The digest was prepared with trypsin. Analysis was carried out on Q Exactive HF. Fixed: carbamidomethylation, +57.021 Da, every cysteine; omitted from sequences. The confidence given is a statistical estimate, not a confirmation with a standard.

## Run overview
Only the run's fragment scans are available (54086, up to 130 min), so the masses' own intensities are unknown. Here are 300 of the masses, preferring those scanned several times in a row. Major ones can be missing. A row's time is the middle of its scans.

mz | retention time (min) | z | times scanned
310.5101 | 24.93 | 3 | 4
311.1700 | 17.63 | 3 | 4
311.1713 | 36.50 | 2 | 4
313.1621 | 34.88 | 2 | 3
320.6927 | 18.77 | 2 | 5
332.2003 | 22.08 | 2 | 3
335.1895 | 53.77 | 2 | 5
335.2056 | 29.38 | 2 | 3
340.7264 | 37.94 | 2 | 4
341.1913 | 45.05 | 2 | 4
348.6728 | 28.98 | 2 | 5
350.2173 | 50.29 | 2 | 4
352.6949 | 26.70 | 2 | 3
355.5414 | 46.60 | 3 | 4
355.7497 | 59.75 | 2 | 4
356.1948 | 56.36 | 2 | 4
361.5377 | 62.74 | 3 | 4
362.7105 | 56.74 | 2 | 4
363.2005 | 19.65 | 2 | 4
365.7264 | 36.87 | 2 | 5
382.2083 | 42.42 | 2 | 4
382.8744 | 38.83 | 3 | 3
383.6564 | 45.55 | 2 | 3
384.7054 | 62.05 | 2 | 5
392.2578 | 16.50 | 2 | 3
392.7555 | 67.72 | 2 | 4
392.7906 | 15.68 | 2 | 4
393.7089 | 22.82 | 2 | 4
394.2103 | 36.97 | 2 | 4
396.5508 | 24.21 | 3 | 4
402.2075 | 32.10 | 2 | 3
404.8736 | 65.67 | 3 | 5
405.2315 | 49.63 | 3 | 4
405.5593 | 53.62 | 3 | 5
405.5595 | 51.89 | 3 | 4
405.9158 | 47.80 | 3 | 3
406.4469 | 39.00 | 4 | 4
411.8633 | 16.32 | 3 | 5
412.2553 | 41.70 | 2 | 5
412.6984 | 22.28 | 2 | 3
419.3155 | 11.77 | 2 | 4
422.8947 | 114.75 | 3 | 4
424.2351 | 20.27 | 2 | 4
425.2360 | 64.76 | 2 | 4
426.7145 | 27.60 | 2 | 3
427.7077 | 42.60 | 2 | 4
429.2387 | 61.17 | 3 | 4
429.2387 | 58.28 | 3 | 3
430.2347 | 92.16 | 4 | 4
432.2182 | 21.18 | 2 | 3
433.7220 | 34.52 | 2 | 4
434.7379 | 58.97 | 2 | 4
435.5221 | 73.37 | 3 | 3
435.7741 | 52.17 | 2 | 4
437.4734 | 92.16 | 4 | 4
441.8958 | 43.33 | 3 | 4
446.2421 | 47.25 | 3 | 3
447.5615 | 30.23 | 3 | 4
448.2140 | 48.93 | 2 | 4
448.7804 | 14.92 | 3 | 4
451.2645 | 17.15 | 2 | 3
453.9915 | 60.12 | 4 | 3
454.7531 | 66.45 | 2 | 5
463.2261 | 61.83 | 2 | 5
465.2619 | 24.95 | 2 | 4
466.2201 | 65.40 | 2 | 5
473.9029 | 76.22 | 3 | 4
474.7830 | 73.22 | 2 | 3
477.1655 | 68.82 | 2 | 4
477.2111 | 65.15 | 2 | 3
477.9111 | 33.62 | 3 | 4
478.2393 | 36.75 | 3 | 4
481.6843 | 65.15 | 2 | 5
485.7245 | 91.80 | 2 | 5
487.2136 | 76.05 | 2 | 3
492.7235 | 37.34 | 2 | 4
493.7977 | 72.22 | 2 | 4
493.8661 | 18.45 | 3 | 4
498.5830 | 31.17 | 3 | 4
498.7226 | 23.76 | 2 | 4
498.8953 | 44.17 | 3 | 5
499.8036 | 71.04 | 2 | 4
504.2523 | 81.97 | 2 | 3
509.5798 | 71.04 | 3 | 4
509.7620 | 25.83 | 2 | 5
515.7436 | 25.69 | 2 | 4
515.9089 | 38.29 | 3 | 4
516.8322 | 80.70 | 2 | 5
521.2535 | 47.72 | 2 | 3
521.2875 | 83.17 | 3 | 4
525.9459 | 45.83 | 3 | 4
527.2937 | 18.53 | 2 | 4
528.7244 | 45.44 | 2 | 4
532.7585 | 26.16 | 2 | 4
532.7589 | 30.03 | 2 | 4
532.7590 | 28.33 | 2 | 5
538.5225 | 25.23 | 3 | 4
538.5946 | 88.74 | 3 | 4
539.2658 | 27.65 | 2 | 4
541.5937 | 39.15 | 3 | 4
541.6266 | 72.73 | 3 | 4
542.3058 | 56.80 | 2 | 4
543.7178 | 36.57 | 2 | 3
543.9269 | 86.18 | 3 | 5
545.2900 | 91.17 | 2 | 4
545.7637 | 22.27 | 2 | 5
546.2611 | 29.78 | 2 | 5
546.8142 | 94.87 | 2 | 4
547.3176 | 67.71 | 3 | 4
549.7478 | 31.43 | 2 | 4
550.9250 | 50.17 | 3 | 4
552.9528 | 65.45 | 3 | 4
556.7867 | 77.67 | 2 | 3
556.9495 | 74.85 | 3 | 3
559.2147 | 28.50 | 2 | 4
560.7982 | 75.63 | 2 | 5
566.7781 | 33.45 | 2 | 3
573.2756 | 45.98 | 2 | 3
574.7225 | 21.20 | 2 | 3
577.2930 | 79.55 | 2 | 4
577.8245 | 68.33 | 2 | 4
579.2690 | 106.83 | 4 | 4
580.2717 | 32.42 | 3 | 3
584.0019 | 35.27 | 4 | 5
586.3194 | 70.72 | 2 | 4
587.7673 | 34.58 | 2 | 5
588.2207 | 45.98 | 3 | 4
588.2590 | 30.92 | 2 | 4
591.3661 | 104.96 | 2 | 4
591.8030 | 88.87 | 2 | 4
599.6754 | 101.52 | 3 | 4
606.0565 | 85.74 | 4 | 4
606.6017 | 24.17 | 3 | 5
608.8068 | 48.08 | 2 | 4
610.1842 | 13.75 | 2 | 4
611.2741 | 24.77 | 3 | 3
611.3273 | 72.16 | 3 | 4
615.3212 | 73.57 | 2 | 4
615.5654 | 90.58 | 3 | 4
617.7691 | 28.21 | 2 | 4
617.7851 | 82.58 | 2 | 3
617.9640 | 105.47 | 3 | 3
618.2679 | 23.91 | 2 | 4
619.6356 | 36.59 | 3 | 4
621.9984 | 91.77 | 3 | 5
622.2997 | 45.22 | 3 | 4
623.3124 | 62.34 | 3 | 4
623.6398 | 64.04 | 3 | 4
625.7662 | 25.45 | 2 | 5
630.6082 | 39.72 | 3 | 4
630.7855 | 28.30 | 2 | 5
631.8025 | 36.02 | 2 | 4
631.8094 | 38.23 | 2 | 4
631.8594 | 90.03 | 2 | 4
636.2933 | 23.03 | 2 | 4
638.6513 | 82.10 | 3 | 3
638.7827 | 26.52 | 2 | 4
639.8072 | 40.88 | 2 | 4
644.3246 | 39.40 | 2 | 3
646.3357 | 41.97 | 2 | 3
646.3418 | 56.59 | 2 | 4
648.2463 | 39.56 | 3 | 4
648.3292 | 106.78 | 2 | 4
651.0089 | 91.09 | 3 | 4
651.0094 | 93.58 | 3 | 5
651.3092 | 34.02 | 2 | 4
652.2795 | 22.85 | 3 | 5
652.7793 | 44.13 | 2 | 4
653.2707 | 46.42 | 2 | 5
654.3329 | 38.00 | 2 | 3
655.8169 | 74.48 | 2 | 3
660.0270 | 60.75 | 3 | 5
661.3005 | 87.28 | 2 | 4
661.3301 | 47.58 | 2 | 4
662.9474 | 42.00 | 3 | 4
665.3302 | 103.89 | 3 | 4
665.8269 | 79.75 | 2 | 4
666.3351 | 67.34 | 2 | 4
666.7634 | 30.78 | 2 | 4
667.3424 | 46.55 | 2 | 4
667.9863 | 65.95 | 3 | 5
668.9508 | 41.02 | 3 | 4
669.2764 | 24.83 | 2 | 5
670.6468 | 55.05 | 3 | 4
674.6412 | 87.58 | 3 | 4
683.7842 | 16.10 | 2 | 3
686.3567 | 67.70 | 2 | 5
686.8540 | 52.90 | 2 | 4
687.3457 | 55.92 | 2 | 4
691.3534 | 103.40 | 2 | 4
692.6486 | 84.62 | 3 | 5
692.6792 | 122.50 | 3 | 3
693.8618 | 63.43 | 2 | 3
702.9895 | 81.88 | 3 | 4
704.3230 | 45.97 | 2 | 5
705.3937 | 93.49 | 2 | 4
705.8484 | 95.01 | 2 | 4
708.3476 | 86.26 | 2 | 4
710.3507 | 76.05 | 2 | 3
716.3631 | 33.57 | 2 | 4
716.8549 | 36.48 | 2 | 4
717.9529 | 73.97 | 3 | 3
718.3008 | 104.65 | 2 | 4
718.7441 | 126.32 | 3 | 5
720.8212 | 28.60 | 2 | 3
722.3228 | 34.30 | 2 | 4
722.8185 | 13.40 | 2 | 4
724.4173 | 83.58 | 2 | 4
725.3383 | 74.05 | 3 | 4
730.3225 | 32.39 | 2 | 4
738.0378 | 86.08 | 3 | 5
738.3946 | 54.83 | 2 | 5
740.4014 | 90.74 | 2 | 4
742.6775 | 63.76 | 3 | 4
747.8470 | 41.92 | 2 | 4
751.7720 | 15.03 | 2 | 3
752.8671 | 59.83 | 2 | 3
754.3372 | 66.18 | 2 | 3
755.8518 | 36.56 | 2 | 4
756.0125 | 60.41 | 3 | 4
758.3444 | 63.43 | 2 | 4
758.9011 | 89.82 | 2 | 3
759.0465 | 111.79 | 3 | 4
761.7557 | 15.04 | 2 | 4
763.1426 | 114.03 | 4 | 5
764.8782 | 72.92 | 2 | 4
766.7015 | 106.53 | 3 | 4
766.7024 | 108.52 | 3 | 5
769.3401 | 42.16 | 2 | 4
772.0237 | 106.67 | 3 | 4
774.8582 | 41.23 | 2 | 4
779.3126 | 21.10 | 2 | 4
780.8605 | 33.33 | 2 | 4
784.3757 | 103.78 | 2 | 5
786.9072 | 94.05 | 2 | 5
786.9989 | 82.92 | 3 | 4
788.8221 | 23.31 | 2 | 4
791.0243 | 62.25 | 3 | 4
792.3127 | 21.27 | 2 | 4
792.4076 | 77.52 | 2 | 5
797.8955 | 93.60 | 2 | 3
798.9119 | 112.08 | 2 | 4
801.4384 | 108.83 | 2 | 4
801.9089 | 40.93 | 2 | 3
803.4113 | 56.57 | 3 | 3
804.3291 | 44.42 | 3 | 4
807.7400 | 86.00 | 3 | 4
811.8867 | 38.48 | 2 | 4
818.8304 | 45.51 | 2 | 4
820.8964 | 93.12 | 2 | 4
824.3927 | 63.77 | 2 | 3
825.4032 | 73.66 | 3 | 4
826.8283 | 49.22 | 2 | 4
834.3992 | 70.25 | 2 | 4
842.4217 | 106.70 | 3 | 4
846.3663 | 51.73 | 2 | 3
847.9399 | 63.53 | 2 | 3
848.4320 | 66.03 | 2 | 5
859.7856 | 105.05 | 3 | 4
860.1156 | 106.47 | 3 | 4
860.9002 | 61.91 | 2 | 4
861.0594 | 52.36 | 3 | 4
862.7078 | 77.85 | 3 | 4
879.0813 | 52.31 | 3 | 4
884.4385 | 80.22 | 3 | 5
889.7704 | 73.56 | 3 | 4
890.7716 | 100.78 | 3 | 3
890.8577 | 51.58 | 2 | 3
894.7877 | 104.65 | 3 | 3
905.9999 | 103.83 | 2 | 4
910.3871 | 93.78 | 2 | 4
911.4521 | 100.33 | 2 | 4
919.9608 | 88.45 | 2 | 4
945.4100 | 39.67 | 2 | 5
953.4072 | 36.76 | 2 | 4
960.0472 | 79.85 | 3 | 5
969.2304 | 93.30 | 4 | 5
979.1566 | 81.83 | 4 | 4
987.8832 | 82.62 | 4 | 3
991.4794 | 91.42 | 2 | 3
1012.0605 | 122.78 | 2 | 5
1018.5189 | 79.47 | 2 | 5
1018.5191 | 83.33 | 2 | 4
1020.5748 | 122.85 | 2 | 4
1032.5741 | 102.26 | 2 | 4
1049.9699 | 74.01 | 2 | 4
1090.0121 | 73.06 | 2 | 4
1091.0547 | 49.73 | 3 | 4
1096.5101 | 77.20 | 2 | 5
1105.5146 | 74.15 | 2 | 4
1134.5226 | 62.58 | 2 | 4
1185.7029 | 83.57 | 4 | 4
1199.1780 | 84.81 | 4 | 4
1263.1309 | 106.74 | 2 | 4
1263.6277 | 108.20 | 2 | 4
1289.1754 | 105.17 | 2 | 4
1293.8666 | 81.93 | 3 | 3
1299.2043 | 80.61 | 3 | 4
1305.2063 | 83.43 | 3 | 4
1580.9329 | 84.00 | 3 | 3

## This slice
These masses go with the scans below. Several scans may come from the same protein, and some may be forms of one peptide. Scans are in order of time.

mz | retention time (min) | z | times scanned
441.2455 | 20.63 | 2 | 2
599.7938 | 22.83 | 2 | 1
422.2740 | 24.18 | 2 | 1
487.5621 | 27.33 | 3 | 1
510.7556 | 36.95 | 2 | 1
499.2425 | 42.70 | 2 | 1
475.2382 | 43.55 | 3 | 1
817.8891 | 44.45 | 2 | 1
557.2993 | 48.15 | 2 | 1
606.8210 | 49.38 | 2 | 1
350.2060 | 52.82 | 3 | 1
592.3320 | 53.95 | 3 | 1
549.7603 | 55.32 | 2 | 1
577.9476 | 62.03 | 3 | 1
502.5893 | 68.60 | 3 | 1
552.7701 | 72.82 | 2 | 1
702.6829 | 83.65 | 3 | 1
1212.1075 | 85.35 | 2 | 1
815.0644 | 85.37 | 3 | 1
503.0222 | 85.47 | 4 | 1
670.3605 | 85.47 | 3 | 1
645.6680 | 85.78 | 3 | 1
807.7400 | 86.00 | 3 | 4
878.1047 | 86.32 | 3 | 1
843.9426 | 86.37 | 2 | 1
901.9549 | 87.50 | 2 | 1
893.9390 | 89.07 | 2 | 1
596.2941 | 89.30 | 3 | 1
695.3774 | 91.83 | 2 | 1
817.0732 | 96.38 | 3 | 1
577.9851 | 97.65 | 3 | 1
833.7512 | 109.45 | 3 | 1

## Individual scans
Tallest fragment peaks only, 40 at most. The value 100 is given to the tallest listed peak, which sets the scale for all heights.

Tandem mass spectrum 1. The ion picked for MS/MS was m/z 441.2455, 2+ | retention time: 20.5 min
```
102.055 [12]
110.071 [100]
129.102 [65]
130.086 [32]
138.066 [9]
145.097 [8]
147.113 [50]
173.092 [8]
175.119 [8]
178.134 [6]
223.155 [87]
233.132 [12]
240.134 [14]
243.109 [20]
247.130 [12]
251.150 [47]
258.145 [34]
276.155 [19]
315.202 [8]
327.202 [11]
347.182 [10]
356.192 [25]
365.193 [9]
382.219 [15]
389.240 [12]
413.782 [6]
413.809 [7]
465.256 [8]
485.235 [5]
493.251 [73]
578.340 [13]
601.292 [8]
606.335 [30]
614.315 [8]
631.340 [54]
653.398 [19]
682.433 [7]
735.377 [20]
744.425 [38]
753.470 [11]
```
Assigned peaks: 102.055 is imm. E, 110.071 is imm. H, 129.102 is y1-H2O, 130.086 is y1-NH3, 147.113 is y1, 223.155 is a2, 243.109 is int(NQ), 247.130 is b4++, 251.150 is b2, 258.145 is y2-H2O, 276.155 is y2, 347.182 is b3-H2O, 356.192 is int(INQ), 365.193 is b3, 389.240 is y3, 465.256 is a4, 485.235 is int(NQIE), 493.251 is b4, 578.340 is a5, 606.335 is b5, 614.315 is y5-NH3, 631.340 is y5, 735.377 is b6, 744.425 is y6
Putative peptide: HINQIEK
Match probability: 99%
Competing matches: none close

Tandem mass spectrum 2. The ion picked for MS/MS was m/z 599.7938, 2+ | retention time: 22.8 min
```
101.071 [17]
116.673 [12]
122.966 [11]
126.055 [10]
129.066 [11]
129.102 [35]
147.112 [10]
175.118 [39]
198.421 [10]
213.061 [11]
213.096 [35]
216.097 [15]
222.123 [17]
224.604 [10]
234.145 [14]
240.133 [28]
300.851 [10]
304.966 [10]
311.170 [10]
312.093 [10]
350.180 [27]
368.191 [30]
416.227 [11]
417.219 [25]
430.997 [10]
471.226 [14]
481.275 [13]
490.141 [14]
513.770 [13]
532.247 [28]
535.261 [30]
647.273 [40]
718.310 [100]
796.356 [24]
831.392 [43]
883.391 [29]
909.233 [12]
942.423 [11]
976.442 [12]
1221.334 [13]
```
Assigned peaks: 101.071 is imm. Q, 175.118 is y1, 222.123 is b2-H2O, 240.133 is b2, 350.180 is b3-H2O, 368.191 is b3, 417.219 is y3, 471.226 is y8-H2O++, 481.275 is b4, 532.247 is y4, 647.273 is y5, 718.310 is y6, 831.392 is y7, 942.423 is y8-NH3
Putative peptide: [-17.0265]-QKQIADDNQR
Match probability: 99%
Competing matches: none close

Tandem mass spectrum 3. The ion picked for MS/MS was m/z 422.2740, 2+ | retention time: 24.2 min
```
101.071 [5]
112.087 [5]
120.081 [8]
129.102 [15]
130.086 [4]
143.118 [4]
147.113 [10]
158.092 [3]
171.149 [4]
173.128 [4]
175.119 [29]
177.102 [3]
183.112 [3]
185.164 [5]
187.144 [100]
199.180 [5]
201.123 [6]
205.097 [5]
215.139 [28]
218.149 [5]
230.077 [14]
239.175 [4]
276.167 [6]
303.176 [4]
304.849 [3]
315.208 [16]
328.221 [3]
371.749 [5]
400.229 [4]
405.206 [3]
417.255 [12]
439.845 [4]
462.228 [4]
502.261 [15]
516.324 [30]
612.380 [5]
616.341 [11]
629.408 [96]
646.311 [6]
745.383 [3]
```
Assigned peaks: 112.087 is imm. R-NH3, 158.092 is y1-NH3, 175.119 is y1, 187.144 is a2, 215.139 is b2, 315.208 is y5++, 328.221 is b3, 371.749 is y6++, 400.229 is y3-NH3, 417.255 is y3, 516.324 is y4, 612.380 is y5-NH3, 629.408 is y5
Putative peptide: TIIVNKR
Match probability: 98%
Competing matches: none close

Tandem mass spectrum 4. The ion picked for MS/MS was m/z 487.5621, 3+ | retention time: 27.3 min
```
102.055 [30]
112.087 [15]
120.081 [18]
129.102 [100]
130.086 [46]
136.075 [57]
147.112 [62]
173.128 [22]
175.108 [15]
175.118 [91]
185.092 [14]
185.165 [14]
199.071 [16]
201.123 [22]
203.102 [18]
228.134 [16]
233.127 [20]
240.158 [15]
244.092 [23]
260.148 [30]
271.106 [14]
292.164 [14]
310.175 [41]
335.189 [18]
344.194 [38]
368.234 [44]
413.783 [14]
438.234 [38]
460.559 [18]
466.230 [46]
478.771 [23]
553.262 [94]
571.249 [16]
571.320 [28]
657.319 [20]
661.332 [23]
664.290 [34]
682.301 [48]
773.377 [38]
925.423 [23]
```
Assigned peaks: 102.055 is imm. E, 129.102 is y1-H2O, 130.086 is y1-NH3, 136.075 is imm. Y, 147.112 is y1, 244.092 is int(N[+0.9840]GA), 292.164 is y2-H2O, 310.175 is y2, 438.234 is y4, 466.230 is precursor-CH4SO+++, 553.262 is y5, 657.319 is y12++, 664.290 is y6-H2O, 682.301 is y6, 925.423 is y9
Putative peptide: M[+15.9949]PYKGSVEN[+0.9840]GAYK
Match probability: 98%
Competing matches: none close

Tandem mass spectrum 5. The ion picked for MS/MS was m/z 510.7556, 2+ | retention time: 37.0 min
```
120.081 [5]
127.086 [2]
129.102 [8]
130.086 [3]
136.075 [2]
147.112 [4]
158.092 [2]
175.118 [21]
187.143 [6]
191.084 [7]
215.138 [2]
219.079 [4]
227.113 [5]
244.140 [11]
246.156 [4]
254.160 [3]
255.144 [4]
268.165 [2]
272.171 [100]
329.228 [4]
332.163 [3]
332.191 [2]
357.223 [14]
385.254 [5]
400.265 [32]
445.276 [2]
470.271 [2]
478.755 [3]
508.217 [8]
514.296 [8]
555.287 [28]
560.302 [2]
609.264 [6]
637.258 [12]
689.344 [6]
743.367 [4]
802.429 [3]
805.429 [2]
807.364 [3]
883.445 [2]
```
Assigned peaks: 129.102 is y1-H2O, 130.086 is y1-NH3, 147.112 is y1, 191.084 is a2, 219.079 is b2, 268.165 is b3-CH4SO, 332.163 is b3, 332.191 is y3, 445.276 is y4, 478.755 is precursor-CH4SO++, 560.302 is y5, 689.344 is y6, 802.429 is y7
Putative peptide: M[+15.9949]AIEDLNAK
Match probability: 45%
Competing matches: M[+15.9949]AIEDINAK (confidence 45%)

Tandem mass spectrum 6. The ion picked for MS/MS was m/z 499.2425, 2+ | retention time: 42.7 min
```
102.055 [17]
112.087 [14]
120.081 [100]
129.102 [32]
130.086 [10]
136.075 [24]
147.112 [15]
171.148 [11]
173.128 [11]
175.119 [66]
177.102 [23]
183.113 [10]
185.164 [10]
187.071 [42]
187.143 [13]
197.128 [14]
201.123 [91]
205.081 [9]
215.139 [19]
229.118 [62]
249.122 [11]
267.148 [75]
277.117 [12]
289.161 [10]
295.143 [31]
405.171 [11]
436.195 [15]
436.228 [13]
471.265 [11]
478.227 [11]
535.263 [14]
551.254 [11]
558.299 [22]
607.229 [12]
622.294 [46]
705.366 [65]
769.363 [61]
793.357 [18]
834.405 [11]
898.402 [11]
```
Assigned peaks: 102.055 is imm. E, 112.087 is imm. R-NH3, 120.081 is imm. F, 175.119 is y1, 201.123 is a2, 229.118 is b2, 249.122 is int(EF-CO), 277.117 is int(EF), 289.161 is y2, 436.195 is y3, 471.265 is y4-CH4SO, 535.263 is y4, 558.299 is y5-CH4SO, 622.294 is y5, 705.366 is y6-CH4SO, 769.363 is y6, 834.405 is y7-CH4SO, 898.402 is y7
Putative peptide: VEFSVM[+15.9949]NR
Match probability: 99%
Competing matches: none close

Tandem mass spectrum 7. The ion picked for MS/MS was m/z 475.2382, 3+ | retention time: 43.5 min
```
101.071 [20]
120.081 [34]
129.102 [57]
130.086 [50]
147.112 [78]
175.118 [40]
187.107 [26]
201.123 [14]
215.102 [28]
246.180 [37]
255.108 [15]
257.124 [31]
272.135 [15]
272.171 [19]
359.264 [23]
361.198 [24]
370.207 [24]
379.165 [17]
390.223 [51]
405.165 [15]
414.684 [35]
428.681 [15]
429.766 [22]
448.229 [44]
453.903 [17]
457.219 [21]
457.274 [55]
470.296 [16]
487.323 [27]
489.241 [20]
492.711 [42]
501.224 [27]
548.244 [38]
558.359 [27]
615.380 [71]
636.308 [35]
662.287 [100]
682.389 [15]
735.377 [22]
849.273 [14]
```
Assigned peaks: 101.071 is imm. Q, 120.081 is imm. F, 129.102 is y1-H2O, 130.086 is y1-NH3, 147.112 is y1, 246.180 is y2, 255.108 is b2-NH3, 257.124 is int(GAQ), 272.135 is b2, 359.264 is y3, 370.207 is int(GAQL), 405.165 is b6++, 453.903 is precursor-CH4SO+++, 470.296 is y4-NH3, 487.323 is y4, 548.244 is b4, 558.359 is y5, 615.380 is y6, 662.287 is b5
Putative peptide: DRFENM[+15.9949]GAQLVK
Match probability: 99%
Competing matches: none close

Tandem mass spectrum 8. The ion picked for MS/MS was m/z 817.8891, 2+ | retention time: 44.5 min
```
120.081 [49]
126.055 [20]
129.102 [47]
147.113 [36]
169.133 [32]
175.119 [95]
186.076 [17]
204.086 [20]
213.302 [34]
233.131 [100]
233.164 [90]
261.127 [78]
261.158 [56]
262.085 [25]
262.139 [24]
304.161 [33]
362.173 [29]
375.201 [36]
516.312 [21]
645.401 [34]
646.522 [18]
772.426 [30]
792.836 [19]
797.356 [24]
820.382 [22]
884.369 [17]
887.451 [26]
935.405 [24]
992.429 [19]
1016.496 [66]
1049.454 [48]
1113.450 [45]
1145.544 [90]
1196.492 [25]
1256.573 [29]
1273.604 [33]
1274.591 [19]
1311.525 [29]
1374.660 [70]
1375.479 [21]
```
Assigned peaks: 175.119 is y1, 233.131 is a2, 261.127 is b2, 304.161 is y2, 362.173 is b3, 516.312 is y4, 772.426 is y6, 887.451 is y7, 1016.496 is y8, 1145.544 is y9, 1256.573 is y10-NH3, 1273.604 is y10, 1374.660 is y11
Putative peptide: M[+15.9949]LTQEEDQQLVER
Match probability: 99%
Competing matches: none close

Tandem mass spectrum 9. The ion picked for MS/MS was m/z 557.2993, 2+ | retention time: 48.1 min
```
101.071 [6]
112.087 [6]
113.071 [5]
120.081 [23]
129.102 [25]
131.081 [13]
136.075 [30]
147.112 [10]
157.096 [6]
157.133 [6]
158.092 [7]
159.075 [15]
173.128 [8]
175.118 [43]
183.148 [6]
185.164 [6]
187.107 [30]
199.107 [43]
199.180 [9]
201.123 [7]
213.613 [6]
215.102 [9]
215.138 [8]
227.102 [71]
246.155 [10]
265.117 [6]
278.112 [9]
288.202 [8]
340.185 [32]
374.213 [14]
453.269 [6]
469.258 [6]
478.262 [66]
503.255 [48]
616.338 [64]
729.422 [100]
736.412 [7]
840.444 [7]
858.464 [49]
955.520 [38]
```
Assigned peaks: 101.071 is imm. Q, 112.087 is imm. R-NH3, 131.081 is a2, 158.092 is y1-NH3, 159.075 is b2, 175.118 is y1, 199.107 is int(PQ[+0.9840]-CO), 227.102 is int(PQ[+0.9840]), 246.155 is y2, 340.185 is int(PQ[+0.9840]L), 374.213 is y3, 453.269 is int(PQ[+0.9840]LL), 469.258 is y8-H2O++, 478.262 is y8++, 503.255 is y4, 616.338 is y5, 729.422 is y6, 858.464 is y7, 955.520 is y8
Putative peptide: ASPQ[+0.9840]LLEQAR
Match probability: 99%
Competing matches: none close

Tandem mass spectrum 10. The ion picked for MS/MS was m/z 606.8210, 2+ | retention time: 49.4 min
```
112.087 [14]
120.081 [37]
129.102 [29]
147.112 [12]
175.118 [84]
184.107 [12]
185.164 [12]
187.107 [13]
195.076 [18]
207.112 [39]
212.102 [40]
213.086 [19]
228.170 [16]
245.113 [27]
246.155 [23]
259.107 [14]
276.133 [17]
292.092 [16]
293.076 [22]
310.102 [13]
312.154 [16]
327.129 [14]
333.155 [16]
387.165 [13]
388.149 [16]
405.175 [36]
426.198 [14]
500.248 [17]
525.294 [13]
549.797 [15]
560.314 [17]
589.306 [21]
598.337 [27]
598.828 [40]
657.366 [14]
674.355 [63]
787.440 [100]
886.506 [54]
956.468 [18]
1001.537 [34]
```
Assigned peaks: 112.087 is imm. R-NH3, 175.118 is y1, 184.107 is a2, 195.076 is b2-NH3, 212.102 is b2, 213.086 is int(PD), 246.155 is y2, 310.102 is b3-NH3, 312.154 is int(PDV), 327.129 is b3, 426.198 is b4, 549.797 is y10++, 560.314 is y5, 674.355 is y6, 787.440 is y7, 886.506 is y8, 1001.537 is y9
Putative peptide: NPDVLNNSIAR
Match probability: 99%
Competing matches: none close

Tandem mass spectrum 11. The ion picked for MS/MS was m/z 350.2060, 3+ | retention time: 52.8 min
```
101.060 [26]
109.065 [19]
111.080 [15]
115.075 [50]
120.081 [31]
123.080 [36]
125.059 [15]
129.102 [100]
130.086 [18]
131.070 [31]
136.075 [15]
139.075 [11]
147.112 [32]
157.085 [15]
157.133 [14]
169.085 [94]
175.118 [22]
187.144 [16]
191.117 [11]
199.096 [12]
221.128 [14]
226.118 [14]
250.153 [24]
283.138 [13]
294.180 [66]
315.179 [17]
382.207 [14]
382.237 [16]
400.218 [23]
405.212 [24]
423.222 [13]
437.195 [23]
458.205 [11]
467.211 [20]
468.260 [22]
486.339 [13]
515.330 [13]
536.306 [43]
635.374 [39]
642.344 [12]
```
Assigned peaks: 120.081 is imm. F, 129.102 is y1-H2O, 130.086 is y1-NH3, 147.112 is y1, 294.180 is y2, 382.237 is y6++, 400.218 is int(GDKV), 405.212 is y3-H2O, 423.222 is y3, 468.260 is y8++, 536.306 is y4, 635.374 is y5
Putative peptide: LGDKVIEFK
Match probability: 99%
Competing matches: none close

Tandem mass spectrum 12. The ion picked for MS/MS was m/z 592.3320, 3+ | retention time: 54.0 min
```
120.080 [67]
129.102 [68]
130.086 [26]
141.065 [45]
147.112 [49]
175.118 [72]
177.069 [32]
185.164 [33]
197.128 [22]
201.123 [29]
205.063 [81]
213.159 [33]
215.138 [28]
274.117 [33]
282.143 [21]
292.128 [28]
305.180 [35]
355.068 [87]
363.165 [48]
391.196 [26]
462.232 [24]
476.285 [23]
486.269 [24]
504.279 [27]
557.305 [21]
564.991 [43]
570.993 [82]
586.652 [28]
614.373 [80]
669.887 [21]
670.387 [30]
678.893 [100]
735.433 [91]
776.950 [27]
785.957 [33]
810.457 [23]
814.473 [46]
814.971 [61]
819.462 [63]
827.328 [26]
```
Assigned peaks: 129.102 is y1-H2O, 130.086 is y1-NH3, 141.065 is b2-CH4SO, 147.112 is y1, 177.069 is a2, 205.063 is b2, 305.180 is y3, 570.993 is precursor-CH4SO+++, 586.652 is precursor-NH3+++, 614.373 is y11++, 669.887 is y12-H2O++, 670.387 is y12-H2O++ isotope, 678.893 is y12++, 735.433 is y13++, 776.950 is y14-H2O++, 785.957 is y14++, 814.473 is y15++, 814.971 is y15++ isotope
Putative peptide: M[+15.9949]GTIESLRPVKIEGTK
Match probability: 90%
Competing matches: none close

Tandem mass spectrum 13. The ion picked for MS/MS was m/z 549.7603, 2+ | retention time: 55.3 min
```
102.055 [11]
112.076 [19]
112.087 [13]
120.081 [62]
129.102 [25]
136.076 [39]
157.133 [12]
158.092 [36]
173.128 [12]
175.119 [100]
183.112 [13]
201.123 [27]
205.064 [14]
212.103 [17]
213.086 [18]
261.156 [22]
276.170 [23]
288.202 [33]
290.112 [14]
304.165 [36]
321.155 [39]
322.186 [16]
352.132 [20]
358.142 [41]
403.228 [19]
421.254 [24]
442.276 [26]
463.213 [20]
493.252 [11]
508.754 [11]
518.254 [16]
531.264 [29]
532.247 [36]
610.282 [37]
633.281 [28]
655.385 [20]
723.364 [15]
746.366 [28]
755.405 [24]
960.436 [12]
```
Assigned peaks: 102.055 is a1, 120.081 is imm. F, 129.102 is y1-H2O, 201.123 is a2, 261.156 is y3, 358.142 is b3-H2O, 463.213 is y5, 610.282 is y6, 723.364 is y7
Putative peptide: EVM[+15.9949]LFSDGGK
Match probability: 90%
Competing matches: none close

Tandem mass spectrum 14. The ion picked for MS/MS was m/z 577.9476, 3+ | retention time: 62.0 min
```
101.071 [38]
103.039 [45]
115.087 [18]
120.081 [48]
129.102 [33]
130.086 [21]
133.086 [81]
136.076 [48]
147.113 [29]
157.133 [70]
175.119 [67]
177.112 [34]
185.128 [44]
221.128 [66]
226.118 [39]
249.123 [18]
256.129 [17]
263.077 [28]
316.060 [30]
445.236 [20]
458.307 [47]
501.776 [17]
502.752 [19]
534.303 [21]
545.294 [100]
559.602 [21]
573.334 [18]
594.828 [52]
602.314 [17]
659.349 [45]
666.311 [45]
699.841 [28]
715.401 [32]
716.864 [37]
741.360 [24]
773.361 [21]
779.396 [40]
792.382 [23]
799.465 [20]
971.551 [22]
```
Assigned peaks: 101.071 is imm. Q, 120.081 is imm. F, 129.102 is y1-H2O, 130.086 is y1-NH3, 136.076 is imm. Y, 147.113 is y1, 221.128 is a2, 249.123 is b2, 502.752 is y9++, 602.314 is y6-CH4SO, 666.311 is y6, 715.401 is y7-CH4SO, 779.396 is y7
Putative peptide: TFQTYSPQIDSM[+15.9949]AVK
Match probability: 90%
Competing matches: none close

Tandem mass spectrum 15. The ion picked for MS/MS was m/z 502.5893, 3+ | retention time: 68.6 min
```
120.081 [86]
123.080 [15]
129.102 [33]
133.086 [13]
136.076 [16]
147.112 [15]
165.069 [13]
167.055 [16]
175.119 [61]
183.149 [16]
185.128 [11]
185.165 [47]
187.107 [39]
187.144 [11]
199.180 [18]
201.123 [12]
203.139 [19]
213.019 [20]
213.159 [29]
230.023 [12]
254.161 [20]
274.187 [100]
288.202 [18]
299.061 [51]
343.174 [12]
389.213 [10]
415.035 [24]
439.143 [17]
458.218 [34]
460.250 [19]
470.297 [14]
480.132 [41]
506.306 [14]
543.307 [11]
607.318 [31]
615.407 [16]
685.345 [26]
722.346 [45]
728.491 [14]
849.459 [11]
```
Assigned peaks: 120.081 is imm. F, 175.119 is y1, 254.161 is b2, 274.187 is y2, 343.174 is b6++, 389.213 is y3, 458.218 is b4, 460.250 is y4, 607.318 is y5, 685.345 is b6, 722.346 is y6
Putative peptide: RPGM[+15.9949]INVDFADVR
Match probability: 99%
Competing matches: none close

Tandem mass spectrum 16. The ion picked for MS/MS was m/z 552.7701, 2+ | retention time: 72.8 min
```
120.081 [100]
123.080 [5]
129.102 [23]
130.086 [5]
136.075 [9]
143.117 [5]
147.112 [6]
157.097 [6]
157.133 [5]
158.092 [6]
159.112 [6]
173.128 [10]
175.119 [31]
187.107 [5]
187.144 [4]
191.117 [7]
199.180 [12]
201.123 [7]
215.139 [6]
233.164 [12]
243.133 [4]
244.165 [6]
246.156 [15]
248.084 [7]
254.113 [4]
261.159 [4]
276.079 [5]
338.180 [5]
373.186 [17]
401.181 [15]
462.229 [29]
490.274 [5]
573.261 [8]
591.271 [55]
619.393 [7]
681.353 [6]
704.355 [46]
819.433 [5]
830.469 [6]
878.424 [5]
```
Assigned peaks: 120.081 is imm. F, 158.092 is y1-NH3, 175.119 is y1, 215.139 is int(LE-CO), 233.164 is int(FL-CO), 243.133 is int(LE), 246.156 is y2, 254.113 is b3, 261.159 is int(FL), 373.186 is a4, 401.181 is b4, 462.229 is y4, 573.261 is y5-H2O, 591.271 is y5, 704.355 is y6
Putative peptide: [-17.0265]-QAAFLESEAR
Match probability: 99%
Competing matches: none close

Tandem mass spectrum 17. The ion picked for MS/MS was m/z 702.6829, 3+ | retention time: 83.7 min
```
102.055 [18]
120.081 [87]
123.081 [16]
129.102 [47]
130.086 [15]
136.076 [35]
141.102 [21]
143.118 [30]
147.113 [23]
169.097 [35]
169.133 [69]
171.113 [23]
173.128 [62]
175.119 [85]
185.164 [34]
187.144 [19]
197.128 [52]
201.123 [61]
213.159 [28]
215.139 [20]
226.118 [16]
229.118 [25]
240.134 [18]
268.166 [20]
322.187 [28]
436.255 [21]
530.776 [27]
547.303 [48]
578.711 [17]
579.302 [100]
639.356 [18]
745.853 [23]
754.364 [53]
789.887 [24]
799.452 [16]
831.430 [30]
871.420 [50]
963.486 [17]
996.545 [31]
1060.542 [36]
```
Assigned peaks: 136.076 is imm. Y, 175.119 is y1, 226.118 is b3, 530.776 is y10++, 547.303 is y11-CH4SO++, 579.302 is y11++, 831.430 is y7-H2O, 963.486 is y9, 996.545 is y10-CH4SO, 1060.542 is y10
Putative peptide: GPASSVYGQTPPGGLLDM[+15.9949]VSR selected as M+1
Match probability: 75%
Competing matches: anything else (confidence 25%)

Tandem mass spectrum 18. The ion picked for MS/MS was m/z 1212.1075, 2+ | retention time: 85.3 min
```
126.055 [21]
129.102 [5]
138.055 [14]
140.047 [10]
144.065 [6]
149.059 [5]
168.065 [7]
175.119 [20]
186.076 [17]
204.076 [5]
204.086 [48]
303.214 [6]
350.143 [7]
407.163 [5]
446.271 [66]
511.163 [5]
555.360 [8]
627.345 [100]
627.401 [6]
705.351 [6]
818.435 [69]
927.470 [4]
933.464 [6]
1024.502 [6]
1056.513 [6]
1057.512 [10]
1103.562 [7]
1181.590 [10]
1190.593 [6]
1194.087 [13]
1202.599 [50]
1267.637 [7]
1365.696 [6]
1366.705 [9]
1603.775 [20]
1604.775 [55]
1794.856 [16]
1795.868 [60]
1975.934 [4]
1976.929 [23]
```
Assigned peaks: 175.119 is y1, 446.271 is y4, 627.345 is b5, 705.351 is y7, 818.435 is y8, 927.470 is b7, 933.464 is y9, 1056.513 is b8, 1057.512 is b8 isotope, 1103.562 is y11, 1202.599 is precursor-NH3++, 1365.696 is y13, 1366.705 is y13 isotope, 1603.775 is b13, 1604.775 is b13 isotope, 1794.856 is y16, 1795.868 is y16 isotope, 1975.934 is b17, 1976.929 is b17 isotope
Putative peptide: LLREDHYEVYGLDIGSDAISR selected as M+2
Match probability: 90%
Competing matches: none close

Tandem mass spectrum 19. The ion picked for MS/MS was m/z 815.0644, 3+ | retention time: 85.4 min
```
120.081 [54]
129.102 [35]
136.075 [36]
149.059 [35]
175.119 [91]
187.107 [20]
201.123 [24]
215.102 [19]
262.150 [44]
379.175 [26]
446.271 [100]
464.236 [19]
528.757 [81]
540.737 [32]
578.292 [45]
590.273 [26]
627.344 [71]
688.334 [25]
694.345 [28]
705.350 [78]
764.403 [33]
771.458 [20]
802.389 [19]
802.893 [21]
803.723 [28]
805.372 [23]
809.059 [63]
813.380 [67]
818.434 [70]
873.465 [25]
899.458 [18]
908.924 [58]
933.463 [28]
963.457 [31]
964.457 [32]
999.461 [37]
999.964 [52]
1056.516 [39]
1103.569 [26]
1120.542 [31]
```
Assigned peaks: none
Putative peptide: unknown

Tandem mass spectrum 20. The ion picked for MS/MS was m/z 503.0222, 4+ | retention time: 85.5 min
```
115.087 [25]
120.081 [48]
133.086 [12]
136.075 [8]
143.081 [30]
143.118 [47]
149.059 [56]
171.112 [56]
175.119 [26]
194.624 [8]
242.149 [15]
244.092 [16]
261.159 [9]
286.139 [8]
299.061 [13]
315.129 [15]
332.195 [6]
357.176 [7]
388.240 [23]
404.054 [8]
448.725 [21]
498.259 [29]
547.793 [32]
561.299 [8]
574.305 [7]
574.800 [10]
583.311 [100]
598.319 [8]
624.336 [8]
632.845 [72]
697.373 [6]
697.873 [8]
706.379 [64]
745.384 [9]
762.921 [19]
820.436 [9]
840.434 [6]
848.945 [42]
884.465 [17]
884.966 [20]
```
Assigned peaks: 115.087 is int(AA-CO), 120.081 is imm. F, 143.081 is int(AA), 143.118 is a2, 171.112 is b2, 175.119 is y1, 194.624 is y3++, 242.149 is b3, 244.092 is int(AGD), 261.159 is int(LF), 286.139 is int(GDL), 315.129 is int(QAD), 357.176 is int(AGDL), 388.240 is y3, 448.725 is y8++, 498.259 is y9++, 547.793 is y10++, 574.305 is y5, 574.800 is y11-NH3++, 583.311 is y11++, 598.319 is b7, 624.336 is y12-NH3++, 632.845 is y12++, 697.373 is y13-H2O++, 697.873 is y13-NH3++, 706.379 is y13++, 745.384 is b8, 762.921 is y14++, 820.436 is y15++, 840.434 is y16-NH3++, 848.945 is y16++, 884.465 is y17++, 884.966 is y17++ isotope
Putative peptide: VAAAGDLFVAVVGHQADGRR
Match probability: 99%
Competing matches: none close

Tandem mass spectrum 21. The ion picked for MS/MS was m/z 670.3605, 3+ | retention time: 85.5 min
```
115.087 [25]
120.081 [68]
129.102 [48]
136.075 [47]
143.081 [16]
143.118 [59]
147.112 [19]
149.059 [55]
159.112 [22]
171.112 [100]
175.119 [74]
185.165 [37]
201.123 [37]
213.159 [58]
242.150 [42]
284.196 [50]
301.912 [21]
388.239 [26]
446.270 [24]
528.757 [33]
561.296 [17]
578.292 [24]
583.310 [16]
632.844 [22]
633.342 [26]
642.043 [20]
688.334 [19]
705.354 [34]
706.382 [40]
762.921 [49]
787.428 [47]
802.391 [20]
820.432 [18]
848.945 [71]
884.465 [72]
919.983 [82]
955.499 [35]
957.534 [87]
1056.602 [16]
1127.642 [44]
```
Same neutral mass as scan 20, in a different charge state and at about the same time. Recurring here: scan 20's y3, y11++, y12++, y13++, y14++, y15++, y16++ and y17++.
Assigned peaks: 115.087 is int(AA-CO), 120.081 is imm. F, 143.081 is int(AA), 143.118 is a2, 171.112 is b2, 175.119 is y1, 242.150 is b3, 388.239 is y3, 583.310 is y11++, 632.844 is y12++, 633.342 is y12++ isotope, 706.382 is y13++, 762.921 is y14++, 820.432 is y15++, 848.945 is y16++, 884.465 is y17++, 919.983 is y18++, 955.499 is y19++
Putative peptide: VAAAGDLFVAVVGHQADGRR
Match probability: 99%
Competing matches: none close

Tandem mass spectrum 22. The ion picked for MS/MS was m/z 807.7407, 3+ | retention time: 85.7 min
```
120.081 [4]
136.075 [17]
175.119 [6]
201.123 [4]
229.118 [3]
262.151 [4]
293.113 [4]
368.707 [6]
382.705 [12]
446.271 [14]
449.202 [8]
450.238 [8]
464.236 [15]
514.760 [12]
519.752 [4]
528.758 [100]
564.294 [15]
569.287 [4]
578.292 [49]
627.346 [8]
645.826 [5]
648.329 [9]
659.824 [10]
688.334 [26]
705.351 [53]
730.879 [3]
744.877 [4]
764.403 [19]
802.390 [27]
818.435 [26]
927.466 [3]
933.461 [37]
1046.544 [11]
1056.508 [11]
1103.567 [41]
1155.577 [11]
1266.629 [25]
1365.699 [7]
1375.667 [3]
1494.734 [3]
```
Assigned peaks: 136.075 is imm. Y, 175.119 is y1, 201.123 is int(IS), 229.118 is int(EV), 262.151 is y2, 293.113 is int(YE), 382.705 is b6++, 446.271 is y4, 449.202 is int(EVYG), 464.236 is b7++, 519.752 is b8-H2O++, 528.758 is b8++, 569.287 is b9-H2O++, 578.292 is b9++, 627.346 is b5, 648.329 is y6, 659.824 is b10++, 688.334 is b11++, 705.351 is y7, 744.877 is b12++, 764.403 is b6, 802.390 is b13++, 818.435 is y8, 927.466 is b7, 933.461 is y9, 1046.544 is y10, 1056.508 is b8, 1103.567 is y11, 1155.577 is b9, 1266.629 is y12, 1365.699 is y13, 1375.667 is b11, 1494.734 is y14
Putative peptide: LLREDHYEVYGLDIGSDAISR
Match probability: 99%
Competing matches: none close

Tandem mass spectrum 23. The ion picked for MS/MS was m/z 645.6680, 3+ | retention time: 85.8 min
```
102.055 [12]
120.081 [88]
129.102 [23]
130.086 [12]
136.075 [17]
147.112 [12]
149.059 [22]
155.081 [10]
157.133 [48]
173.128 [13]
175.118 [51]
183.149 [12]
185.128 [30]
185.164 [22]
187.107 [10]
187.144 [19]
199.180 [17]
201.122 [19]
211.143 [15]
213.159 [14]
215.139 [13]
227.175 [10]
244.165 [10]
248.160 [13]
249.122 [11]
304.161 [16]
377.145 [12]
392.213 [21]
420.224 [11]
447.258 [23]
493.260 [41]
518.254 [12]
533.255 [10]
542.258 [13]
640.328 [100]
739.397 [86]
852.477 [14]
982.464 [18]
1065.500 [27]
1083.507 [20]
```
Assigned peaks: 120.081 is imm. F, 129.102 is y1-H2O, 130.086 is y1-NH3, 147.112 is y1, 157.133 is a2, 185.128 is b2, 185.164 is int(LV-CO), 187.144 is int(TL-CO), 213.159 is int(LV), 215.139 is int(TL), 248.160 is y2, 249.122 is int(FT), 392.213 is y4, 493.260 is y5, 533.255 is b10-H2O++, 542.258 is b10++, 640.328 is y6, 739.397 is y7, 852.477 is y8, 982.464 is b9, 1065.500 is b10-H2O, 1083.507 is b10
Putative peptide: ALALHM[+15.9949]DVDTLVFTGSTK
Match probability: 95%
Competing matches: none close

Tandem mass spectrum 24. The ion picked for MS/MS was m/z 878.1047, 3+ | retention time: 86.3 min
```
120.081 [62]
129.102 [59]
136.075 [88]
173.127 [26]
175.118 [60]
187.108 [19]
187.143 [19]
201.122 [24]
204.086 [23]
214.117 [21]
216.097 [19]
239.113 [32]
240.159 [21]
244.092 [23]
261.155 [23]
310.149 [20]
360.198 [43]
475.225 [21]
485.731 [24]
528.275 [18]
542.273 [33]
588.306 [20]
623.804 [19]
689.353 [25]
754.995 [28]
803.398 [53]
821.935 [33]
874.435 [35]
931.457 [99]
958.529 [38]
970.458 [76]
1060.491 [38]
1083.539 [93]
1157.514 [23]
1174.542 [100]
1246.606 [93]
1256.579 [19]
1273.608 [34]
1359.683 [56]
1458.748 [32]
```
Assigned peaks: 136.075 is imm. Y, 175.118 is y1, 187.108 is a2, 214.117 is int(VN), 216.097 is int(NT), 244.092 is int(EN), 360.198 is y3, 475.225 is y4, 485.731 is b8++, 542.273 is b9++, 588.306 is y5, 623.804 is b10++, 689.353 is y6, 803.398 is y7, 874.435 is y8, 931.457 is y9, 970.458 is b8, 1060.491 is y10, 1083.539 is b9, 1157.514 is y11-NH3, 1174.542 is y11, 1246.606 is b10, 1256.579 is y12-NH3, 1273.608 is y12, 1359.683 is b11, 1458.748 is b12
Putative peptide: DVLRENQDIYLVNEGANTLDNAR
Match probability: 99%
Competing matches: none close

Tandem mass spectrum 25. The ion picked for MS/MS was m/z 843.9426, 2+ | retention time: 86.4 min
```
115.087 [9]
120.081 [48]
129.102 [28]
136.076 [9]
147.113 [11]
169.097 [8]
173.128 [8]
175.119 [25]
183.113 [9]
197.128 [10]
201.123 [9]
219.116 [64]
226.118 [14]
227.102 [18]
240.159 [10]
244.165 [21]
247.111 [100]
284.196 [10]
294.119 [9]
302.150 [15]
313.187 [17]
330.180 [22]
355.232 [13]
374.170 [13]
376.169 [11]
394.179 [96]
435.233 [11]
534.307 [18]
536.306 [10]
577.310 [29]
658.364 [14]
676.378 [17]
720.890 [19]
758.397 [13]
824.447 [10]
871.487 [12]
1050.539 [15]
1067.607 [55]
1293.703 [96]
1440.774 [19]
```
Assigned peaks: none
Putative peptide: unassigned

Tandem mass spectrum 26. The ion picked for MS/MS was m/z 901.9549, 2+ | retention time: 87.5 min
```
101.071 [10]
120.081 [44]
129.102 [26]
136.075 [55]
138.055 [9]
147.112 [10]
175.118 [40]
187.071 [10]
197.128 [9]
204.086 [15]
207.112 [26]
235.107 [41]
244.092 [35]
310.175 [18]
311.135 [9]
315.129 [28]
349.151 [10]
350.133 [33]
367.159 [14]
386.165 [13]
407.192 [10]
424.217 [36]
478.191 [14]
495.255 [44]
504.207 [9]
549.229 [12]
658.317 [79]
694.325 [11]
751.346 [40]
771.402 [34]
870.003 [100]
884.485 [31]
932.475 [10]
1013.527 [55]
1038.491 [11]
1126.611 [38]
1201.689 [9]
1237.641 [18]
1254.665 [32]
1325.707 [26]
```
Assigned peaks: 101.071 is imm. Q, 129.102 is y1-H2O, 136.075 is imm. Y, 147.112 is y1, 187.071 is int(AD), 207.112 is a2, 235.107 is b2, 244.092 is int(DQ), 310.175 is y2, 315.129 is int(ADQ), 349.151 is int(YAN), 350.133 is b3, 386.165 is int(ADQA), 407.192 is y3-NH3, 424.217 is y3, 478.191 is b4, 495.255 is y4, 549.229 is b5, 658.317 is y5, 771.402 is y6, 884.485 is y7, 1013.527 is y8, 1126.611 is y9, 1237.641 is y10-NH3, 1254.665 is y10, 1325.707 is y11
Putative peptide: YADQAQLELIYANYK
Match probability: 99%
Competing matches: none close

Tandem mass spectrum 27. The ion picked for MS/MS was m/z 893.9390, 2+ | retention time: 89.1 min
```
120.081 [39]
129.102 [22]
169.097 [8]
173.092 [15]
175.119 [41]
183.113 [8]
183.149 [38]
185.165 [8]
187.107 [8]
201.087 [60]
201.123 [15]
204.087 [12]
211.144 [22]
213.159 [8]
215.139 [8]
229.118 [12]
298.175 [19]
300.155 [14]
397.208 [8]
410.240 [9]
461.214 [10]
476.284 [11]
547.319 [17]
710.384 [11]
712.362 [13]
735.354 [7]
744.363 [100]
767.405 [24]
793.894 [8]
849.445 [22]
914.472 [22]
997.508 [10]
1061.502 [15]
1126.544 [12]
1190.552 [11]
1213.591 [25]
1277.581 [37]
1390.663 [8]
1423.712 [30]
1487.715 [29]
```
Assigned peaks: 120.081 is imm. F, 173.092 is a2, 175.119 is y1, 183.113 is int(LS-H2O), 183.149 is int(PL-CO), 201.087 is b2, 201.123 is int(LS), 211.144 is int(PL), 229.118 is int(EV), 298.175 is int(PLS), 300.155 is b3, 397.208 is b4, 476.284 is y4, 547.319 is y5, 710.384 is y6, 712.362 is y13-CH4SO++, 735.354 is y13-H2O++, 744.363 is y13++, 767.405 is y7, 793.894 is y14++, 914.472 is y8, 997.508 is y9-CH4SO, 1061.502 is y9, 1190.552 is y10, 1213.591 is y11-CH4SO, 1277.581 is y11, 1390.663 is y12, 1423.712 is y13-CH4SO, 1487.715 is y13
Putative peptide: AEVPLSEM[+15.9949]FGYATSLR
Match probability: 99%
Competing matches: none close

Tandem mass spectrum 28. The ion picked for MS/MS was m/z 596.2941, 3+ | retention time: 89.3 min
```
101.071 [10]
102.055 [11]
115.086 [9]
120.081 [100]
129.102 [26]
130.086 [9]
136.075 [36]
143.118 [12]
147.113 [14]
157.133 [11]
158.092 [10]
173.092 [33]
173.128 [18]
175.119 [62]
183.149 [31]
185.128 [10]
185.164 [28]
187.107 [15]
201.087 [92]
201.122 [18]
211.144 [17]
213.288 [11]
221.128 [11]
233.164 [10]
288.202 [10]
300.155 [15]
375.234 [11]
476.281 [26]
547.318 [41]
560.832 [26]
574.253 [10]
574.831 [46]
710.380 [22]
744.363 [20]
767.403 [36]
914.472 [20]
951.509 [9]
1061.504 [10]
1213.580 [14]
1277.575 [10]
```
Same neutral mass as scan 27, at another charge and at about the same time. The peaks in common include scan 27's y4, y5, y6, y7, y8, y9, y11 and y13++.
Assigned peaks: 102.055 is imm. E, 120.081 is imm. F, 136.075 is imm. Y, 158.092 is y1-NH3, 173.092 is a2, 173.128 is int(LS-CO), 175.119 is y1, 183.149 is int(PL-CO), 201.087 is b2, 201.122 is int(LS), 211.144 is int(PL), 288.202 is y2, 300.155 is b3, 375.234 is y3, 476.281 is y4, 547.318 is y5, 574.253 is int(PLSEM[+15.9949]), 710.380 is y6, 744.363 is y13++, 767.403 is y7, 914.472 is y8, 1061.504 is y9, 1213.580 is y11-CH4SO, 1277.575 is y11
Putative peptide: AEVPLSEM[+15.9949]FGYATSLR
Match probability: 99%
Competing matches: none close

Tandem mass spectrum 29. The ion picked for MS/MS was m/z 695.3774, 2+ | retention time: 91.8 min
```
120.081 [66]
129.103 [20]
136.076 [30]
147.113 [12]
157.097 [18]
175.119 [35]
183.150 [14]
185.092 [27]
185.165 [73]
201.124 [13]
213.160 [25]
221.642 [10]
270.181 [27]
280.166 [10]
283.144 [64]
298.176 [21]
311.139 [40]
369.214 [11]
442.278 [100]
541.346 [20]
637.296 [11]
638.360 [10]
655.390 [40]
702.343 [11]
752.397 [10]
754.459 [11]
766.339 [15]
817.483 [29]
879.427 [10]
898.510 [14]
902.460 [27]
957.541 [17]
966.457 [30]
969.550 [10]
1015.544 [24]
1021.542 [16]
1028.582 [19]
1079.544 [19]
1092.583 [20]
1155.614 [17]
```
Assigned peaks: 120.081 is imm. F, 129.103 is y1-H2O, 147.113 is y1, 157.097 is a2, 185.092 is b2, 270.181 is a3, 280.166 is b3-H2O, 298.176 is b3, 369.214 is b4, 817.483 is y7, 957.541 is y9-CH4SO, 1021.542 is y9, 1028.582 is y10-CH4SO, 1092.583 is y10
Putative peptide: SPIAGM[+15.9949]PILEAFK
Match probability: 75%
Competing matches: anything else (confidence 25%)

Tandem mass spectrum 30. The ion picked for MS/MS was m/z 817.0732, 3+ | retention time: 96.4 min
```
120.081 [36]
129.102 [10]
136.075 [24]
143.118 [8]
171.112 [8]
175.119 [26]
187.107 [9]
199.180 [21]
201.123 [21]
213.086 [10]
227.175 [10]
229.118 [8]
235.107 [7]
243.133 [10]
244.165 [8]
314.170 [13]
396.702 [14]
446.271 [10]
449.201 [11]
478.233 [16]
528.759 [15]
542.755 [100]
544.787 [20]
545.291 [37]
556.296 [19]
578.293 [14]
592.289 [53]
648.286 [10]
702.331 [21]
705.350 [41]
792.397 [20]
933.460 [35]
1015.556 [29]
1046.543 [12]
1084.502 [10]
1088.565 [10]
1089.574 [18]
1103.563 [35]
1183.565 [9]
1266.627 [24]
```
Assigned peaks: 136.075 is imm. Y, 143.118 is int(GL-CO), 171.112 is int(GL), 175.119 is y1, 201.123 is int(IS), 227.175 is a2, 229.118 is int(EV), 396.702 is b6++, 446.271 is y4, 449.201 is int(EVYG), 478.233 is b7++, 542.755 is b8++, 592.289 is b9++, 702.331 is b11++, 705.350 is y7, 792.397 is b6, 933.460 is y9, 1046.543 is y10, 1084.502 is b8, 1103.563 is y11, 1183.565 is b9, 1266.627 is y12
Putative peptide: [+27.9949]-LLREDHYEVYGLDIGSDAISR
Match probability: 50%
Competing matches: anything else (confidence 50%)

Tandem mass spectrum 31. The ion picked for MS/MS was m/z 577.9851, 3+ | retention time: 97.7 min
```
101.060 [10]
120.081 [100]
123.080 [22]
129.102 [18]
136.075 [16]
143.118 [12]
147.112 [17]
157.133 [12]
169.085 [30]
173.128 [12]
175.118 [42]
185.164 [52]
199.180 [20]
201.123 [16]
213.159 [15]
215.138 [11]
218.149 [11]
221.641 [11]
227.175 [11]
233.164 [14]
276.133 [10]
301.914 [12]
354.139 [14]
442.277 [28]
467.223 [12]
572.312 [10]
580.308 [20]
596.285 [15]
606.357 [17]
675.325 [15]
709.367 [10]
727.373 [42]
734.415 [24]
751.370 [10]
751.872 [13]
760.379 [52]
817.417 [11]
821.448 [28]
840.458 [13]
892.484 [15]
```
Assigned peaks: 120.081 is imm. F, 129.102 is y1-H2O, 147.112 is y1, 199.180 is int(IL-CO), 201.123 is y2-NH3, 218.149 is y2, 227.175 is int(IL), 276.133 is int(FQ), 354.139 is b3, 467.223 is b4, 572.312 is precursor-NH3+++, 580.308 is b5, 606.357 is y5, 709.367 is b6-H2O, 727.373 is b6, 734.415 is y7, 821.448 is y8, 840.458 is b7, 892.484 is y9
Putative peptide: TDHILFIASGAFQIAK
Match probability: 99%
Competing matches: none close

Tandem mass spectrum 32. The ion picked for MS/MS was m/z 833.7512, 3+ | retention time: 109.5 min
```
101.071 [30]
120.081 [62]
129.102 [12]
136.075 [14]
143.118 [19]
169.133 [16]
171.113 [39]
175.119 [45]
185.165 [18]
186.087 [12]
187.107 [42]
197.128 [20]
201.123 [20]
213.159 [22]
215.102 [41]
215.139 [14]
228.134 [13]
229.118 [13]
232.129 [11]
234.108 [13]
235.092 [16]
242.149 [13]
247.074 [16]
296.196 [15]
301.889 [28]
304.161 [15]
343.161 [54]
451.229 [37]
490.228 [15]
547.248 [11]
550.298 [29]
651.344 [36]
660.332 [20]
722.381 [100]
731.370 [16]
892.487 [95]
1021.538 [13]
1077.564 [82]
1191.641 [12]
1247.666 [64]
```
Assigned peaks: 101.071 is imm. Q, 120.081 is imm. F, 143.118 is int(GL-CO), 171.113 is int(GL), 175.119 is y1, 186.087 is int(GQ), 187.107 is a2, 201.123 is int(TV), 215.102 is b2, 228.134 is int(VQ), 242.149 is int(GLA), 304.161 is y2, 343.161 is b3, 451.229 is y3, 490.228 is b4, 547.248 is b5, 550.298 is y4, 651.344 is y5, 660.332 is b6, 722.381 is y6, 731.370 is b7, 892.487 is y8, 1077.564 is y10, 1247.666 is y12
Putative peptide: DVQFGLATM[+15.9949]CIGLGQGIATVFER
Match probability: 99%
Competing matches: none close

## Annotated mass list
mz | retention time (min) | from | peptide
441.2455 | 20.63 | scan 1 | HINQIEK
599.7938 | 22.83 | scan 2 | [-17.0265]-QKQIADDNQR
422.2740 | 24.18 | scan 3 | TIIVNKR
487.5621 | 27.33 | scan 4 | M[+15.9949]PYKGSVEN[+0.9840]GAYK
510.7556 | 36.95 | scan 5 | M[+15.9949]AIEDLNAK (I or L uncertain)
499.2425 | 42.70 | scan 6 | VEFSVM[+15.9949]NR
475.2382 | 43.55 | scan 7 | DRFENM[+15.9949]GAQLVK
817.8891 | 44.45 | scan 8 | M[+15.9949]LTQEEDQQLVER
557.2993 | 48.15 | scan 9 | ASPQ[+0.9840]LLEQAR
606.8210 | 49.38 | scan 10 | NPDVLNNSIAR
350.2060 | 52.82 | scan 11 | LGDKVIEFK
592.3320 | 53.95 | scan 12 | M[+15.9949]GTIESLRPVKIEGTK
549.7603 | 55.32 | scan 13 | EVM[+15.9949]LFSDGGK
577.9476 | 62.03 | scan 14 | TFQTYSPQIDSM[+15.9949]AVK
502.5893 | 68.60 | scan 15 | RPGM[+15.9949]INVDFADVR
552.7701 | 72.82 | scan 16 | [-17.0265]-QAAFLESEAR
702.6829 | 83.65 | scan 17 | GPASSVYGQTPPGGLLDM[+15.9949]VSR selected as M+1 (uncertain)
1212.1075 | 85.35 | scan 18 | LLREDHYEVYGLDIGSDAISR selected as M+2
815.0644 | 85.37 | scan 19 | no label
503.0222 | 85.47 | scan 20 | VAAAGDLFVAVVGHQADGRR
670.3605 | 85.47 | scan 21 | VAAAGDLFVAVVGHQADGRR
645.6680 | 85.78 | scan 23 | ALALHM[+15.9949]DVDTLVFTGSTK
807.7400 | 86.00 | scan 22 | LLREDHYEVYGLDIGSDAISR
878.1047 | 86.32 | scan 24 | DVLRENQDIYLVNEGANTLDNAR
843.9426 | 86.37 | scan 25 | no label
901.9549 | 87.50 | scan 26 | YADQAQLELIYANYK
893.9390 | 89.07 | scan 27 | AEVPLSEM[+15.9949]FGYATSLR
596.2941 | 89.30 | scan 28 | AEVPLSEM[+15.9949]FGYATSLR
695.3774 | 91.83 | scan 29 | SPIAGM[+15.9949]PILEAFK (uncertain)
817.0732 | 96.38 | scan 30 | [+27.9949]-LLREDHYEVYGLDIGSDAISR (only a guess)
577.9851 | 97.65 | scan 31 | TDHILFIASGAFQIAK
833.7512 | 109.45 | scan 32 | DVQFGLATM[+15.9949]CIGLGQGIATVFER